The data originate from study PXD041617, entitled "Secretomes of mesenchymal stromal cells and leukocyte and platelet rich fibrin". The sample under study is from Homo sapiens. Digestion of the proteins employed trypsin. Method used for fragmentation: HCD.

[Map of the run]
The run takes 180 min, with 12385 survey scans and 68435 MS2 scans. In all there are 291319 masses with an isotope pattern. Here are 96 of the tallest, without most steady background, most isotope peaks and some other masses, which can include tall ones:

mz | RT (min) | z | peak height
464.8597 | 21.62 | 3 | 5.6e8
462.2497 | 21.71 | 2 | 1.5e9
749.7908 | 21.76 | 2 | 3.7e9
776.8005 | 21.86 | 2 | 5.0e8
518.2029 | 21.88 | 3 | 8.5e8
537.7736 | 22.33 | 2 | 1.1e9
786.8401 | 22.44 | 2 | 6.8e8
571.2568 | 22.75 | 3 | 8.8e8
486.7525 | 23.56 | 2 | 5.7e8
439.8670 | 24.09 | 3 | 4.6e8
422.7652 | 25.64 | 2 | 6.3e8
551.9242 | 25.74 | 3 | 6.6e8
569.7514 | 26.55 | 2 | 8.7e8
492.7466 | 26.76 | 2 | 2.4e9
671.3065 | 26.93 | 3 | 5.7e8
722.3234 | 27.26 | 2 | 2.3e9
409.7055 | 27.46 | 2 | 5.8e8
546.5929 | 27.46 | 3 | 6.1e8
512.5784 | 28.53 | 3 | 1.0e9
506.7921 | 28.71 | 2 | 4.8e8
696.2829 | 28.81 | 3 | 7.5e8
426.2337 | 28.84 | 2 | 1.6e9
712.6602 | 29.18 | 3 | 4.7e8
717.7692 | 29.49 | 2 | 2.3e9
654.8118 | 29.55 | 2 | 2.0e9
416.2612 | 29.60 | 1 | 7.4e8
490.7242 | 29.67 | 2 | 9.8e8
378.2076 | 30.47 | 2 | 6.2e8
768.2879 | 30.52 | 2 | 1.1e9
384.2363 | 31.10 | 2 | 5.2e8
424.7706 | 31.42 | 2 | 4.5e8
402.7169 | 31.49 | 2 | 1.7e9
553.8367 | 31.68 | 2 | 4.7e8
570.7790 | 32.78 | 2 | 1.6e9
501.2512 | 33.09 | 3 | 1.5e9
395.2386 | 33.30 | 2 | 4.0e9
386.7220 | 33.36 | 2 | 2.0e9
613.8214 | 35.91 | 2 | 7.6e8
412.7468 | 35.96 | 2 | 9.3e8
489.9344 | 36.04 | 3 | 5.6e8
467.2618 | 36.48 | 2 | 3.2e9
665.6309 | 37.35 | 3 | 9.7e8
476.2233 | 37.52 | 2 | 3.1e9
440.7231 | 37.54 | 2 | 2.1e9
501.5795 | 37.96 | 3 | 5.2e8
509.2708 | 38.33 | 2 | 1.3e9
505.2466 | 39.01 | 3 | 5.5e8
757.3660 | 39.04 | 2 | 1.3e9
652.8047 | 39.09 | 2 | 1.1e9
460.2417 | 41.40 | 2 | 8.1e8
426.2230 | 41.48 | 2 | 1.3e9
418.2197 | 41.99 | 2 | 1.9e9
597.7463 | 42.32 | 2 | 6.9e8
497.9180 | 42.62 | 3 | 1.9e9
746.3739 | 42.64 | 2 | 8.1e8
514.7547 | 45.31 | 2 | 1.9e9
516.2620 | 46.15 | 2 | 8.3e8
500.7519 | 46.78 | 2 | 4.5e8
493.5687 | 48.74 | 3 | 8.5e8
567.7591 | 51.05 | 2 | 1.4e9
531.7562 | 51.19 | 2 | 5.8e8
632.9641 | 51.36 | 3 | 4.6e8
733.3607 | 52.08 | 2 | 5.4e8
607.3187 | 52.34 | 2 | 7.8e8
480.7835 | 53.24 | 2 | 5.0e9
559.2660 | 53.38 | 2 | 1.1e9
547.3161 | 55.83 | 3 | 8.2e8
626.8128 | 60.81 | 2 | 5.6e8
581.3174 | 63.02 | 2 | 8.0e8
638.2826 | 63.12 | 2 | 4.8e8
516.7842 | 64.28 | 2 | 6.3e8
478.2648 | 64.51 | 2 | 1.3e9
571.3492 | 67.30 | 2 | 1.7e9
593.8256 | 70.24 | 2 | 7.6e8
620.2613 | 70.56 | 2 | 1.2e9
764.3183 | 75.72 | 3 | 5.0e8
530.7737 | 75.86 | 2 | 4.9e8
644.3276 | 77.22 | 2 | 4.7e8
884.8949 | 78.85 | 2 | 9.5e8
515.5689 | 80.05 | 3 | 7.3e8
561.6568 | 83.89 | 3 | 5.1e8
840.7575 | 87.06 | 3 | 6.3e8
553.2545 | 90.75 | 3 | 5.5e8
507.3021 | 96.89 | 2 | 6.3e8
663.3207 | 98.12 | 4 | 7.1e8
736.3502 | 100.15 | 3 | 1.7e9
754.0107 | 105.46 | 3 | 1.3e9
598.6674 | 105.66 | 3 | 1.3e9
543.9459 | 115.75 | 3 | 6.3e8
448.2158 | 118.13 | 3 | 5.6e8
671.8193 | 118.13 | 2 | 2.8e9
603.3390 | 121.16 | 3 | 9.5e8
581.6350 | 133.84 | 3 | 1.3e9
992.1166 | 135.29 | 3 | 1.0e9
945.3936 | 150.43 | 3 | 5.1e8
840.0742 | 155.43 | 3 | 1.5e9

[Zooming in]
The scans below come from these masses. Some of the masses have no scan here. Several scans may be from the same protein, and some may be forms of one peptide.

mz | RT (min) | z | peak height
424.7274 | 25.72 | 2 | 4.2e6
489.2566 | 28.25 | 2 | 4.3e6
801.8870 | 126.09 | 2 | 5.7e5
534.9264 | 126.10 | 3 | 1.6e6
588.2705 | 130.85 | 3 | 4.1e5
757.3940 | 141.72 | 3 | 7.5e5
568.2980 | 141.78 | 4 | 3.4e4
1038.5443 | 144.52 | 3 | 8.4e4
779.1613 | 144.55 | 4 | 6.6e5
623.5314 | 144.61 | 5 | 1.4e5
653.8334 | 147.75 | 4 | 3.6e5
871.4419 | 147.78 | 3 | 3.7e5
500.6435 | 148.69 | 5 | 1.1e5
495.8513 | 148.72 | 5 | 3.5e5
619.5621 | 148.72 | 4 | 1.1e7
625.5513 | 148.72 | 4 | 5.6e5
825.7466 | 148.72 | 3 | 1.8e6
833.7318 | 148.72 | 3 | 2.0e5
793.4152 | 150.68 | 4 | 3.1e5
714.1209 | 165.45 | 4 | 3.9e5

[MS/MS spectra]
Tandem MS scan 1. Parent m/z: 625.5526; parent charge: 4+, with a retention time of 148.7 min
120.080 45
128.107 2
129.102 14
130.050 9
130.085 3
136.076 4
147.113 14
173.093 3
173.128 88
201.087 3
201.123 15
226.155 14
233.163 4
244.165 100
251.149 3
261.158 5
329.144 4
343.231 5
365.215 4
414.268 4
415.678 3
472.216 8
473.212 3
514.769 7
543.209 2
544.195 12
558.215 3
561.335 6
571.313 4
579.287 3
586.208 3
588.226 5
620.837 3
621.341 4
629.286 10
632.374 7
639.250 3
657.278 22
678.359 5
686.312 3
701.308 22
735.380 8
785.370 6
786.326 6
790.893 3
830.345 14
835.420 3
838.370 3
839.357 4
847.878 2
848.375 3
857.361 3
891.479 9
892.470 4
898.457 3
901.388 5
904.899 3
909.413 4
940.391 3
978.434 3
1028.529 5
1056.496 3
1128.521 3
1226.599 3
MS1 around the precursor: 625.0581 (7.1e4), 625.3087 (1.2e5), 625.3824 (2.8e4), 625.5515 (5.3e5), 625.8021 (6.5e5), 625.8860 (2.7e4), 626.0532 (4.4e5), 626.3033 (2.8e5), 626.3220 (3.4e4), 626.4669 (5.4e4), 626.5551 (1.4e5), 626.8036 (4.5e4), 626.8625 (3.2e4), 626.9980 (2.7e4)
Best candidate: SLFTDLEAENDVLHC(cam)VAFAVPK + an aluminium ion in place of three protons (+23.958 Da) (site open)
Probability: 0.90
Source protein: Alpha-2-macroglobulin (A2M, P01023)
Ions assigned: 120.080 -> immonium F, 129.102 -> y1-18, 130.085 -> y1-17, 147.113 -> y1, 173.093 -> EA-28 internal, 173.128 -> a2, 201.087 -> EA internal, 201.123 -> b2, 226.155 -> y2-18, 233.163 -> LF-28 internal, 244.165 -> y2, 251.149 -> LH internal, 261.158 -> LF internal, 329.144 -> NDV internal, 343.231 -> y3, 414.268 -> y4, 514.769 -> y9(2+), 561.335 -> y5, 571.313 -> y10(2+), 588.226 -> b5, 620.837 -> y11(2+), 621.341 -> y11(2+) 13C, 632.374 -> y6, 678.359 -> y12(2+), 701.308 -> b6, 735.380 -> y13(2+), 790.893 -> y14-18(2+), 830.345 -> b7, 835.420 -> y15(2+), 891.479 -> y8, 901.388 -> b8, 1028.529 -> y9, 1128.521 -> b20(2+)

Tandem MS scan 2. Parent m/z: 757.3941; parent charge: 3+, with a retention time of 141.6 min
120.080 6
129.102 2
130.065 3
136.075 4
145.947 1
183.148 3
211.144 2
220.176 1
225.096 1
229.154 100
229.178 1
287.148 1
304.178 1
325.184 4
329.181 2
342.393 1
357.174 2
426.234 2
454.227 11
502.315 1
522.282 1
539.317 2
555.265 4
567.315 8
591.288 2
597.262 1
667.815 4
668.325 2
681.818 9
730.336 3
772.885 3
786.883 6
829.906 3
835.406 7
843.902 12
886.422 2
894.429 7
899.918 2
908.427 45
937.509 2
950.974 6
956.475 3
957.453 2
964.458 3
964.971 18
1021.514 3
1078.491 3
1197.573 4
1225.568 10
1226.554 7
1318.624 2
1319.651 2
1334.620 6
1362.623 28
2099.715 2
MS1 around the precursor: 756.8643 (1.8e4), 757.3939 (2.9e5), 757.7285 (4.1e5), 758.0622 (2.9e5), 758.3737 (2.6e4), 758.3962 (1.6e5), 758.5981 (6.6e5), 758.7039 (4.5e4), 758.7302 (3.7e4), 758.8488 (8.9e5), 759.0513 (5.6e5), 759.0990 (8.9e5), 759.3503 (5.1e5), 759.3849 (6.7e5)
Best candidate: FRVVSMDENFHPLNELIPL
Probability: 0.99
Source protein: Alpha-2-macroglobulin (A2M, P01023)
Ions assigned: 120.080 -> immonium F, 211.144 -> y2-18, 229.154 -> y2, 287.148 -> b2-17, 304.178 -> b2, 325.184 -> PLN internal, 357.174 -> LNE internal, 454.227 -> PLNE internal, 502.315 -> b4, 567.315 -> PLNEL internal, 681.818 -> b11(2+), 730.336 -> b12(2+), 786.883 -> b13(2+), 835.406 -> b7, 843.902 -> b14(2+), 899.918 -> b15-17(2+), 908.427 -> b15(2+), 956.475 -> b16-17(2+), 964.458 -> b8, 964.971 -> b16(2+), 1021.514 -> b17(2+), 1078.491 -> b9, 1197.573 -> a10, 1225.568 -> b10, 1334.620 -> a11, 1362.623 -> b11

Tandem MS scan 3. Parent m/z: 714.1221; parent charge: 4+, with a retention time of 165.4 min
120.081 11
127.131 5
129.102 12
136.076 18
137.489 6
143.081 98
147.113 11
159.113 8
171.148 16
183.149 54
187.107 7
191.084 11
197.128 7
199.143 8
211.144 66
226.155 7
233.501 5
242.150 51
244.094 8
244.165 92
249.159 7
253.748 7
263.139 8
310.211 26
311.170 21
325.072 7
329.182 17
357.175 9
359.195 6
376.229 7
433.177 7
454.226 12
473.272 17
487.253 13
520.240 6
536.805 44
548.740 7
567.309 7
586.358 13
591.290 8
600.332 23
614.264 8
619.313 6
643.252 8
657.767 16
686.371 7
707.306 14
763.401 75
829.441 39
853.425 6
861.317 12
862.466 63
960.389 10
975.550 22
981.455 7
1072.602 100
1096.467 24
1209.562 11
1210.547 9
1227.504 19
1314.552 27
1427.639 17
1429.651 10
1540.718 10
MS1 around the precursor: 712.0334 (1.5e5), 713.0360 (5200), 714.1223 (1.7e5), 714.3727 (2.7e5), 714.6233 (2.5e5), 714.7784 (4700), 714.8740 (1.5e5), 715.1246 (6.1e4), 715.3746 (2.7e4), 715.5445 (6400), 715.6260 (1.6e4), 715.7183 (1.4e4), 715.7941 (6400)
Best candidate: (carb)-VVSMDENFHPLNELIPLVYIQDPK
Probability: 0.90
Source protein: Alpha-2-macroglobulin (A2M, P01023)
Ions assigned: 120.081 -> immonium F, 129.102 -> y1-18, 136.076 -> immonium Y, 143.081 -> b1, 147.113 -> y1, 159.113 -> VS-28 internal, 183.149 -> PL-28 internal, 187.107 -> VS internal, 211.144 -> PL internal, 226.155 -> y2-18, 242.150 -> b2, 244.094 -> EN internal, 244.165 -> y2, 263.139 -> VY internal, 310.211 -> PLV internal, 311.170 -> b3-18, 329.182 -> b3, 357.175 -> LNE internal, 359.195 -> y3, 433.177 -> VSMD internal, 454.226 -> PLNE internal, 473.272 -> PLVY internal, 487.253 -> y4, 520.240 -> YIQD internal, 536.805 -> y9(2+), 586.358 -> PLVYI internal, 600.332 -> y5, 763.401 -> y6, 862.466 -> y7, 975.550 -> y8, 1072.602 -> y9

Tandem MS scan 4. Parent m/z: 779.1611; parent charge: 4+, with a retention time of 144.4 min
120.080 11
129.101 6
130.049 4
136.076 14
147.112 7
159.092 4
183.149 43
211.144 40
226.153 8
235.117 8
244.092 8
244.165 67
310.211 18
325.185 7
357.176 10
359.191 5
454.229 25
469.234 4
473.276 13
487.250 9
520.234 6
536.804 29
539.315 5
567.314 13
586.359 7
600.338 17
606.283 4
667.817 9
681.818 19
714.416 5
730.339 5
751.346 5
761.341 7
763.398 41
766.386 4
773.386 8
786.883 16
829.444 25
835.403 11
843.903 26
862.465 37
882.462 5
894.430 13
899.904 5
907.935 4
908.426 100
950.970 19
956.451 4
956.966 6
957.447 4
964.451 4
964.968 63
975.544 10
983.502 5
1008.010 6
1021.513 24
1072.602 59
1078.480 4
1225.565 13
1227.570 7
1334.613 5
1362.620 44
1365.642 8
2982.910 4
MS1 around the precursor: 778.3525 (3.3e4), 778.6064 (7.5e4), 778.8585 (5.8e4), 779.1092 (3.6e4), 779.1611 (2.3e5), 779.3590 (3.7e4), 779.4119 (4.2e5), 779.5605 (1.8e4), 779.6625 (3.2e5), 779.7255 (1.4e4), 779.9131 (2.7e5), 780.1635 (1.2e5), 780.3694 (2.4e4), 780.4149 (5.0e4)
Against scan 2, this peptide measures about 843.45 Da heavier. Recurring here: that scan's b11, b11(2+), b12(2+), b13(2+), b14(2+), b15(2+), b16(2+) and b17(2+). Shifted by that mass: scan 2's y2 to 1072.602 (y9 here).
Best candidate: FRVVSMDENFHPLNELIPLVYIQDPK
Probability: 0.99
Source protein: Alpha-2-macroglobulin (A2M, P01023)
Ions assigned: 120.080 -> immonium F, 129.101 -> y1-18, 136.076 -> immonium Y, 147.112 -> y1, 183.149 -> PL-28 internal, 211.144 -> PL internal, 226.153 -> y2-18, 235.117 -> HP internal, 244.092 -> EN internal, 244.165 -> y2, 310.211 -> PLV internal, 325.185 -> PLN internal, 357.176 -> LNE internal, 359.191 -> y3, 454.229 -> PLNE internal, 469.234 -> y4-18, 473.276 -> PLVY internal, 487.250 -> y4, 536.804 -> y9(2+), 567.314 -> PLNEL internal, 586.359 -> PLVYI internal, 600.338 -> y5, 681.818 -> b11(2+), 714.416 -> y12(2+), 730.339 -> b12(2+), 763.398 -> y6, 786.883 -> b13(2+), 835.403 -> b7, 843.903 -> b14(2+), 862.465 -> y7, 899.904 -> b15-17(2+), 908.426 -> b15(2+), 956.451 -> b16-17(2+), 964.451 -> b8, 964.968 -> b16(2+), 975.544 -> y8, 1021.513 -> b17(2+), 1072.602 -> y9, 1225.565 -> b10, 1362.620 -> b11

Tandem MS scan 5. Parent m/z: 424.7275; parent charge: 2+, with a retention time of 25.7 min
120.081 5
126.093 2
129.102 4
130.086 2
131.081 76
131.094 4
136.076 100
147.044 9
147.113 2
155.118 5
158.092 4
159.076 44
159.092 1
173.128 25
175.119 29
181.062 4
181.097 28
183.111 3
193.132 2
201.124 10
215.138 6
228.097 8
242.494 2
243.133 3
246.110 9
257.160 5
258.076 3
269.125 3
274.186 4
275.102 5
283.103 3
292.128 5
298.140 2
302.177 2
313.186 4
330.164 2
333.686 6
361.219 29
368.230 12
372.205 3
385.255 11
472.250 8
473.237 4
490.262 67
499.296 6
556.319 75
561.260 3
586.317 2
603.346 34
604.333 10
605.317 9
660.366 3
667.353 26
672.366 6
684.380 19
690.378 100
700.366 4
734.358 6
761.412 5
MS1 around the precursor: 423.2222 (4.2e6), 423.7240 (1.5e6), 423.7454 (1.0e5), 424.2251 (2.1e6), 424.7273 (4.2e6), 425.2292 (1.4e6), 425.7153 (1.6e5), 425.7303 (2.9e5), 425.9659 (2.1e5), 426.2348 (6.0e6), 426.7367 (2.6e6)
Best candidate: SASLESVR
Probability: 0.99
Source protein: Alpha-2-macroglobulin (A2M, P01023)
Ions assigned: 131.081 -> a2, 158.092 -> y1-17, 159.076 -> b2, 173.128 -> SL-28 internal, 175.119 -> y1, 183.111 -> SL-18 internal, 201.124 -> SL internal, 215.138 -> LE-28 internal, 228.097 -> b3-18, 243.133 -> LE internal, 246.110 -> b3, 257.160 -> y2-17, 274.186 -> y2, 302.177 -> y5(2+), 330.164 -> SLE internal, 361.219 -> y3, 372.205 -> y7-18(2+), 472.250 -> y4-18, 473.237 -> y4-17, 490.262 -> y4, 586.317 -> y5-17, 603.346 -> y5, 672.366 -> y6-18, 690.378 -> y6, 761.412 -> y7

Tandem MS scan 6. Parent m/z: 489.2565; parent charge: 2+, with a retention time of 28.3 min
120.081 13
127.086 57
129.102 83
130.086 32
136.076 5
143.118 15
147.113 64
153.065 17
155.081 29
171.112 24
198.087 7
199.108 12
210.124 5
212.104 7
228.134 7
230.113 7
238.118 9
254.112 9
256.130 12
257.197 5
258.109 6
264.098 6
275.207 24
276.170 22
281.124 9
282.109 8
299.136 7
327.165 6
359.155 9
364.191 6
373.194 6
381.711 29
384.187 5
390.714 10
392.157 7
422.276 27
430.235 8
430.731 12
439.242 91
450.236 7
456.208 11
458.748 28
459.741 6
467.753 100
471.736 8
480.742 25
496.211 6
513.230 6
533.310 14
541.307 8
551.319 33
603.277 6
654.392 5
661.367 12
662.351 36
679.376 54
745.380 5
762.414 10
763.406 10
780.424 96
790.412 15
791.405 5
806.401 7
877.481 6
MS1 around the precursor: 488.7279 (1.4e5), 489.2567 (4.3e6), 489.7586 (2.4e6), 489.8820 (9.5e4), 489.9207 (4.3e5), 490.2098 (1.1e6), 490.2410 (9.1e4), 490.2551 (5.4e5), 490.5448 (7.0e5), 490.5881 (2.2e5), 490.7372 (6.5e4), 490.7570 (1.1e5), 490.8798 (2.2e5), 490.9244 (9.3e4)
Best candidate: (carb)-GPTQEFKK
Probability: 0.90
Source protein: Alpha-2-macroglobulin (A2M, P01023)
Ions assigned: 120.081 -> immonium F, 129.102 -> y1-18, 130.086 -> y1-17, 147.113 -> y1, 171.112 -> PT-28 internal, 198.087 -> b2, 199.108 -> PT internal, 212.104 -> TQ-18 internal, 230.113 -> TQ internal, 257.197 -> y2-18, 258.109 -> QE internal, 275.207 -> y2, 276.170 -> FK internal, 281.124 -> b3-18, 299.136 -> b3, 327.165 -> PTQ internal, 359.155 -> TQE internal, 381.711 -> y6-18(2+), 390.714 -> y6(2+), 422.276 -> y3, 430.235 -> y7-18(2+), 430.731 -> y7-17(2+), 439.242 -> y7(2+), 456.208 -> PTQE internal, 480.742 -> p-17(2+), 533.310 -> y4-18, 551.319 -> y4, 603.277 -> PTQEF internal, 661.367 -> y5-18, 662.351 -> y5-17, 679.376 -> y5, 762.414 -> y6-18, 780.424 -> y6, 877.481 -> y7

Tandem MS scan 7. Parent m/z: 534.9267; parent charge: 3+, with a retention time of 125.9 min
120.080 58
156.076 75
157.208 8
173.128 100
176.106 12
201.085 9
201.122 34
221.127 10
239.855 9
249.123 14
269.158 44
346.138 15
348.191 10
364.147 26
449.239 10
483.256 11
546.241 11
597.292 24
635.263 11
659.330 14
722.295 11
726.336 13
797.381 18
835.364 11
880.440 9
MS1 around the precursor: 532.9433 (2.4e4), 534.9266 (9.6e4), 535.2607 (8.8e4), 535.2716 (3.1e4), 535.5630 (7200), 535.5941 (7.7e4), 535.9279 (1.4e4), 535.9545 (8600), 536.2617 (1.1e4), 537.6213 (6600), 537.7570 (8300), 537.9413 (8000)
Best candidate: SLFTDLEAENDVLH
Probability: 0.99
Source protein: Alpha-2-macroglobulin (A2M, P01023)
Ions assigned: 120.080 -> immonium F, 156.076 -> y1, 173.128 -> a2, 201.085 -> EA internal, 201.122 -> b2, 221.127 -> FT-28 internal, 249.123 -> FT internal, 269.158 -> y2, 346.138 -> FTD-18 internal, 348.191 -> b3, 364.147 -> FTD internal, 449.239 -> b4, 483.256 -> y4, 597.292 -> y5, 659.330 -> b6-18, 726.336 -> y6, 797.381 -> y7

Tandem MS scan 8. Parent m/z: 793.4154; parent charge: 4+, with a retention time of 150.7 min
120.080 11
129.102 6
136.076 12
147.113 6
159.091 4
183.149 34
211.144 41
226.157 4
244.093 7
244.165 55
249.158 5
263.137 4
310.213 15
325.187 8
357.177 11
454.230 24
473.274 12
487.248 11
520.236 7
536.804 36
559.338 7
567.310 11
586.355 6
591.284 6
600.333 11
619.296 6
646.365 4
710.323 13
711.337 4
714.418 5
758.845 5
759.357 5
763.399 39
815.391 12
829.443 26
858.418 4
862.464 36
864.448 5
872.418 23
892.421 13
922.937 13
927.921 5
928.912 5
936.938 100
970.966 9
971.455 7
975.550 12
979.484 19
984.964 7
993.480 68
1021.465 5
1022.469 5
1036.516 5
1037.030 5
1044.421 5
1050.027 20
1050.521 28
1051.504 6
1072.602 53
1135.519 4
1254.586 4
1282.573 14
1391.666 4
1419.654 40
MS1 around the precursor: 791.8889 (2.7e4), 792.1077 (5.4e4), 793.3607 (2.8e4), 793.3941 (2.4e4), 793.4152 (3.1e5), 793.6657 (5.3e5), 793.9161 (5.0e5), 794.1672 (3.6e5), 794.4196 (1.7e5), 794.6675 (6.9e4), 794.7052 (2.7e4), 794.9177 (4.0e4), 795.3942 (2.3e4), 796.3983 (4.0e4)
Best candidate: (cam)-FRVVSMDENFHPLNELIPLVYIQDPK
Probability: 0.25
Source protein: Alpha-2-macroglobulin (A2M, P01023), if the peptide is right
Ions assigned: 120.080 -> immonium F, 129.102 -> y1-18, 136.076 -> immonium Y, 147.113 -> y1, 183.149 -> PL-28 internal, 211.144 -> PL internal, 226.157 -> y2-18, 244.093 -> EN internal, 244.165 -> y2, 263.137 -> VY internal, 310.213 -> PLV internal, 325.187 -> PLN internal, 357.177 -> LNE internal, 454.230 -> PLNE internal, 473.274 -> PLVY internal, 487.248 -> y4, 520.236 -> YIQD internal, 536.804 -> y9(2+), 559.338 -> b4, 567.310 -> PLNEL internal, 586.355 -> PLVYI internal, 600.333 -> y5, 646.365 -> b5, 710.323 -> b11(2+), 714.418 -> y12(2+), 758.845 -> b12(2+), 763.399 -> y6, 815.391 -> b13(2+), 862.464 -> y7, 872.418 -> b14(2+), 892.421 -> b7, 927.921 -> b15-18(2+), 936.938 -> b15(2+), 975.550 -> y8, 984.964 -> b16-17(2+), 993.480 -> b16(2+), 1021.465 -> b8, 1022.469 -> b8 13C, 1050.027 -> b17(2+), 1050.521 -> b17(2+) 13C, 1072.602 -> y9, 1135.519 -> b9, 1254.586 -> a10, 1282.573 -> b10, 1419.654 -> b11

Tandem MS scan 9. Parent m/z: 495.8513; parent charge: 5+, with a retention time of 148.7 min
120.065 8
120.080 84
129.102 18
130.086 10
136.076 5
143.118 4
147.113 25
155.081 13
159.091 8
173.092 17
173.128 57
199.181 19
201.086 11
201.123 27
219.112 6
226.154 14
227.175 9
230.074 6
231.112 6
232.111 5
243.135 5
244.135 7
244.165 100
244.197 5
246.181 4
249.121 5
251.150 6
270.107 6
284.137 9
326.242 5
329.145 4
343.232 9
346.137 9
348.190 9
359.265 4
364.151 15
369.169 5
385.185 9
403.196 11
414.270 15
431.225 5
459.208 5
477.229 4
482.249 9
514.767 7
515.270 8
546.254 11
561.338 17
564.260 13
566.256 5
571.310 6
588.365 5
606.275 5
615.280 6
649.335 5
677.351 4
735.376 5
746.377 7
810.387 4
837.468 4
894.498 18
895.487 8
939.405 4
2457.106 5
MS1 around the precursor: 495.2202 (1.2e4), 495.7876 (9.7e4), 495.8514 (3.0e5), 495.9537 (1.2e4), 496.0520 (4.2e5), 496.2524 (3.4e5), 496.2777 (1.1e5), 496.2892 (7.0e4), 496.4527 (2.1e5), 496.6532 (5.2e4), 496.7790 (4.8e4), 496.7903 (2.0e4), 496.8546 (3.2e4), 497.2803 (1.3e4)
Against scan 1, the neutral mass is about 23.96 Da lighter. Recurring here: that scan's y1, y2, y3, y4, y5, y9(2+), y10(2+) and y13(2+). Shifted by that mass: that scan's b5 to 564.260, b6 to 677.351.
Best candidate: SLFTDLEAENDVLHC(cam)VAFAVPK
Probability: 0.99
Source protein: Alpha-2-macroglobulin (A2M, P01023)
Ions assigned: 120.080 -> immonium F, 129.102 -> y1-18, 130.086 -> y1-17, 147.113 -> y1, 173.092 -> EA-28 internal, 173.128 -> a2, 201.086 -> EA internal, 201.123 -> b2, 219.112 -> AF internal, 226.154 -> y2-18, 230.074 -> ND internal, 231.112 -> FT-18 internal, 243.135 -> LE internal, 244.165 -> y2, 249.121 -> FT internal, 251.150 -> LH internal, 329.145 -> NDV internal, 343.232 -> y3, 346.137 -> FTD-18 internal, 348.190 -> b3, 364.151 -> FTD internal, 414.270 -> y4, 431.225 -> b4-18, 459.208 -> TDLE internal, 477.229 -> LFTD internal, 514.767 -> y9(2+), 515.270 -> y9(2+) 13C, 546.254 -> b5-18, 561.338 -> y5, 564.260 -> b5, 571.310 -> y10(2+), 677.351 -> b6, 735.376 -> y13(2+)

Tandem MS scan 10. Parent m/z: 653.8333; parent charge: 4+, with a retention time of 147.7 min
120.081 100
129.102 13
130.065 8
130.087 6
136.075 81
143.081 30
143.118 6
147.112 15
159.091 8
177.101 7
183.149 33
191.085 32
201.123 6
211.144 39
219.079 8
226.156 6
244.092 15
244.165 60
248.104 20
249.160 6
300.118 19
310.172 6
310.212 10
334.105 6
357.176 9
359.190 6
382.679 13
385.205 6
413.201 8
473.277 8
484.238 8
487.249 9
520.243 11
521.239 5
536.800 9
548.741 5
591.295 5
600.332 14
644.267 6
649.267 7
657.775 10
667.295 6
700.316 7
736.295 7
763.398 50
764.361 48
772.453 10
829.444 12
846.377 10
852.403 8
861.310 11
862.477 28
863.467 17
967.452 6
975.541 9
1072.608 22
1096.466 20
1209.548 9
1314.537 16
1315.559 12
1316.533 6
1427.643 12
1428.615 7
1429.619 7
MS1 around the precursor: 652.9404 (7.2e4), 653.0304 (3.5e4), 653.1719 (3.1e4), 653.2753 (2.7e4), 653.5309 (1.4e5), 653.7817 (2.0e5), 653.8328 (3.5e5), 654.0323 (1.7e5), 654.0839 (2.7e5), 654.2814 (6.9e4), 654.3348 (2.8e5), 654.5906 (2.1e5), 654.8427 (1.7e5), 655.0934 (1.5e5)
Relative to scan 4, this peptide measures about 501.31 Da lighter. The peaks in common include scan 4's y3, y4, y5, y6, y7, y8, y9 and y9(2+). Moved by the same mass, divided by the ion's charge: that scan's b11 to 861.310 (b7 here), b15(2+) to 657.775 (b11(2+) here).
Best candidate: SMDENFHPLNELIPLVYIQDPK
Probability: 0.99
Source protein: Alpha-2-macroglobulin (A2M, P01023)
Ions assigned: 120.081 -> immonium F, 129.102 -> y1-18, 130.087 -> y1-17, 136.075 -> immonium Y, 147.112 -> y1, 183.149 -> PL-28 internal, 191.085 -> a2, 211.144 -> PL internal, 219.079 -> b2, 226.156 -> y2-18, 244.092 -> EN internal, 244.165 -> y2, 310.212 -> PLV internal, 334.105 -> b3, 357.176 -> LNE internal, 359.190 -> y3, 473.277 -> PLVY internal, 487.249 -> y4, 536.800 -> y9(2+), 600.332 -> y5, 649.267 -> b11-17(2+), 657.775 -> b11(2+), 763.398 -> y6, 861.310 -> b7, 862.477 -> y7, 975.541 -> y8, 1072.608 -> y9, 1314.537 -> b11, 1427.643 -> b12

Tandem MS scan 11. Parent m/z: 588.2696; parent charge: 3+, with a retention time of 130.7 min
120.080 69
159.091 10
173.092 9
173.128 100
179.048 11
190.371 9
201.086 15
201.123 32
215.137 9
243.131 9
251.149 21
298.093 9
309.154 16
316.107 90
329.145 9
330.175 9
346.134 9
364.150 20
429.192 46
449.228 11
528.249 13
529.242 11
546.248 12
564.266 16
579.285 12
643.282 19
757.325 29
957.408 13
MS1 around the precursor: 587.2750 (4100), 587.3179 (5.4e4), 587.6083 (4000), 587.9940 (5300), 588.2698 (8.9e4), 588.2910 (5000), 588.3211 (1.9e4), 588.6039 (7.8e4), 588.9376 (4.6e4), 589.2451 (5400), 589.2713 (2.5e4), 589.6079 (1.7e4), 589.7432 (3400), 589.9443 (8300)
Against scan 7, this peptide measures about 160.03 Da heavier. Shared peaks include that scan's b2. Shifted by that mass: scan 7's y1 to 316.107 (y2 here), y2 to 429.192 (y3 here), y4 to 643.282 (y5 here), y5 to 757.325 (y6 here), y7 to 957.408 (y8 here).
Best candidate: SLFTDLEAENDVLHC(cam)
Probability: 0.99
Source protein: Alpha-2-macroglobulin (A2M, P01023)
Ions assigned: 120.080 -> immonium F, 173.092 -> EA-28 internal, 173.128 -> a2, 179.048 -> y1, 201.086 -> EA internal, 201.123 -> b2, 215.137 -> LE-28 internal, 243.131 -> LE internal, 251.149 -> LH internal, 316.107 -> y2, 329.145 -> NDV internal, 364.150 -> FTD internal, 429.192 -> y3, 546.248 -> b5-18, 564.266 -> b5, 643.282 -> y5, 757.325 -> y6, 957.408 -> y8

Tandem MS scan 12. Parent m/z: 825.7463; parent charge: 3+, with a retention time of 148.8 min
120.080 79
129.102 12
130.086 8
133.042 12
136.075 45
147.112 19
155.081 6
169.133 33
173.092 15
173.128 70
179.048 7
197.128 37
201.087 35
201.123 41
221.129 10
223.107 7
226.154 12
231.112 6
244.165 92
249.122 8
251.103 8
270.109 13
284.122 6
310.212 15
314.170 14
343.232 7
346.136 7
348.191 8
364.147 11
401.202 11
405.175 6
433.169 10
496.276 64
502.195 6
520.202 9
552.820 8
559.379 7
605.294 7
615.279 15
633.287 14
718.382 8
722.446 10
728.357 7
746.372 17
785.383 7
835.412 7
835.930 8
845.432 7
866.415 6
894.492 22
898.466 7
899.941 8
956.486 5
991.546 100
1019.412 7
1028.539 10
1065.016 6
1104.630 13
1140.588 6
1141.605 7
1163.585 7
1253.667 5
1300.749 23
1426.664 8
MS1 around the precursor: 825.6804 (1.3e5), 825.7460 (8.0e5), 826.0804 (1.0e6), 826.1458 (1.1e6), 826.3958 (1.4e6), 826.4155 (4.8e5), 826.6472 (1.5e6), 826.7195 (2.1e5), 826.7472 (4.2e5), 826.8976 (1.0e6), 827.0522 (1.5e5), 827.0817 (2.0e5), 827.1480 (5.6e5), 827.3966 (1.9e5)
Same neutral mass as scan 9, at another charge and at about the same time. The peaks in common include scan 9's b2, b3, y1, y2 and y3.
Best candidate: SLFTDLEAENDVLHC(cam)VAFAVPK
Probability: 0.90
Source protein: Alpha-2-macroglobulin (A2M, P01023)
Ions assigned: 120.080 -> immonium F, 129.102 -> y1-18, 130.086 -> y1-17, 133.042 -> immonium C(cam), 147.112 -> y1, 173.128 -> a2, 201.123 -> b2, 226.154 -> y2-18, 244.165 -> y2, 314.170 -> LEA internal, 343.232 -> y3, 348.191 -> b3, 364.147 -> FTD internal, 835.412 -> y15(2+), 899.941 -> y16(2+), 956.486 -> y17(2+), 1028.539 -> y9, 1141.605 -> y10

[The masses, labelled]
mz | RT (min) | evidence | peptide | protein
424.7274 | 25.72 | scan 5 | SASLESVR | A2M
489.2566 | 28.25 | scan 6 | (carb)-GPTQEFKK | A2M
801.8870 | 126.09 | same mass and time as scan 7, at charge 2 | SLFTDLEAENDVLH | A2M
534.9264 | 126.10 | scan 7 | SLFTDLEAENDVLH | A2M
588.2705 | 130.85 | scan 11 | SLFTDLEAENDVLHC(cam) | A2M
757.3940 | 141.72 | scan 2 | FRVVSMDENFHPLNELIPL | A2M
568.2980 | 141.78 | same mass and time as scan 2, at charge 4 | FRVVSMDENFHPLNELIPL | A2M
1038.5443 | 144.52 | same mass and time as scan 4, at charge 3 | FRVVSMDENFHPLNELIPLVYIQDPK | A2M
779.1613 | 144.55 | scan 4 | FRVVSMDENFHPLNELIPLVYIQDPK | A2M
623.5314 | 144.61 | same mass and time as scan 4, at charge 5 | FRVVSMDENFHPLNELIPLVYIQDPK | A2M
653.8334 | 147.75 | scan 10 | SMDENFHPLNELIPLVYIQDPK | A2M
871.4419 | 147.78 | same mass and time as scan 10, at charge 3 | SMDENFHPLNELIPLVYIQDPK | A2M
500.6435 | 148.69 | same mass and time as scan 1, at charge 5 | SLFTDLEAENDVLHC(cam)VAFAVPK + an aluminium ion in place of three protons (+23.958 Da) (site open) | A2M
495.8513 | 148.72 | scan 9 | SLFTDLEAENDVLHC(cam)VAFAVPK | A2M
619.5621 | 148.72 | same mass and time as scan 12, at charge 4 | SLFTDLEAENDVLHC(cam)VAFAVPK | A2M
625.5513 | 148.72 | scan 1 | SLFTDLEAENDVLHC(cam)VAFAVPK, carrying an aluminium ion in place of three protons (+23.958 Da) at an undetermined site | A2M
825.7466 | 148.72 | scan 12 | SLFTDLEAENDVLHC(cam)VAFAVPK | A2M
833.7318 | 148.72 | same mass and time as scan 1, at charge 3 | SLFTDLEAENDVLHC(cam)VAFAVPK, carrying an aluminium ion in place of three protons (+23.958 Da) at an undetermined site | A2M
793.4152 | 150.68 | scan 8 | (cam)-FRVVSMDENFHPLNELIPLVYIQDPK (only a guess) | A2M, if the peptide is right
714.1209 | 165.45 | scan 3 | (carb)-VVSMDENFHPLNELIPLVYIQDPK | A2M

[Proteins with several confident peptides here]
- Scans 1, 2, 3, 4, 5, 6, 7, 9, 10, 11 and 12: 9 peptides of Alpha-2-macroglobulin (A2M, P01023). These scans cover residues 61-68, 72-93, 109-116 and 146-171 of its 1474 residues. Scan 8 may belong here too.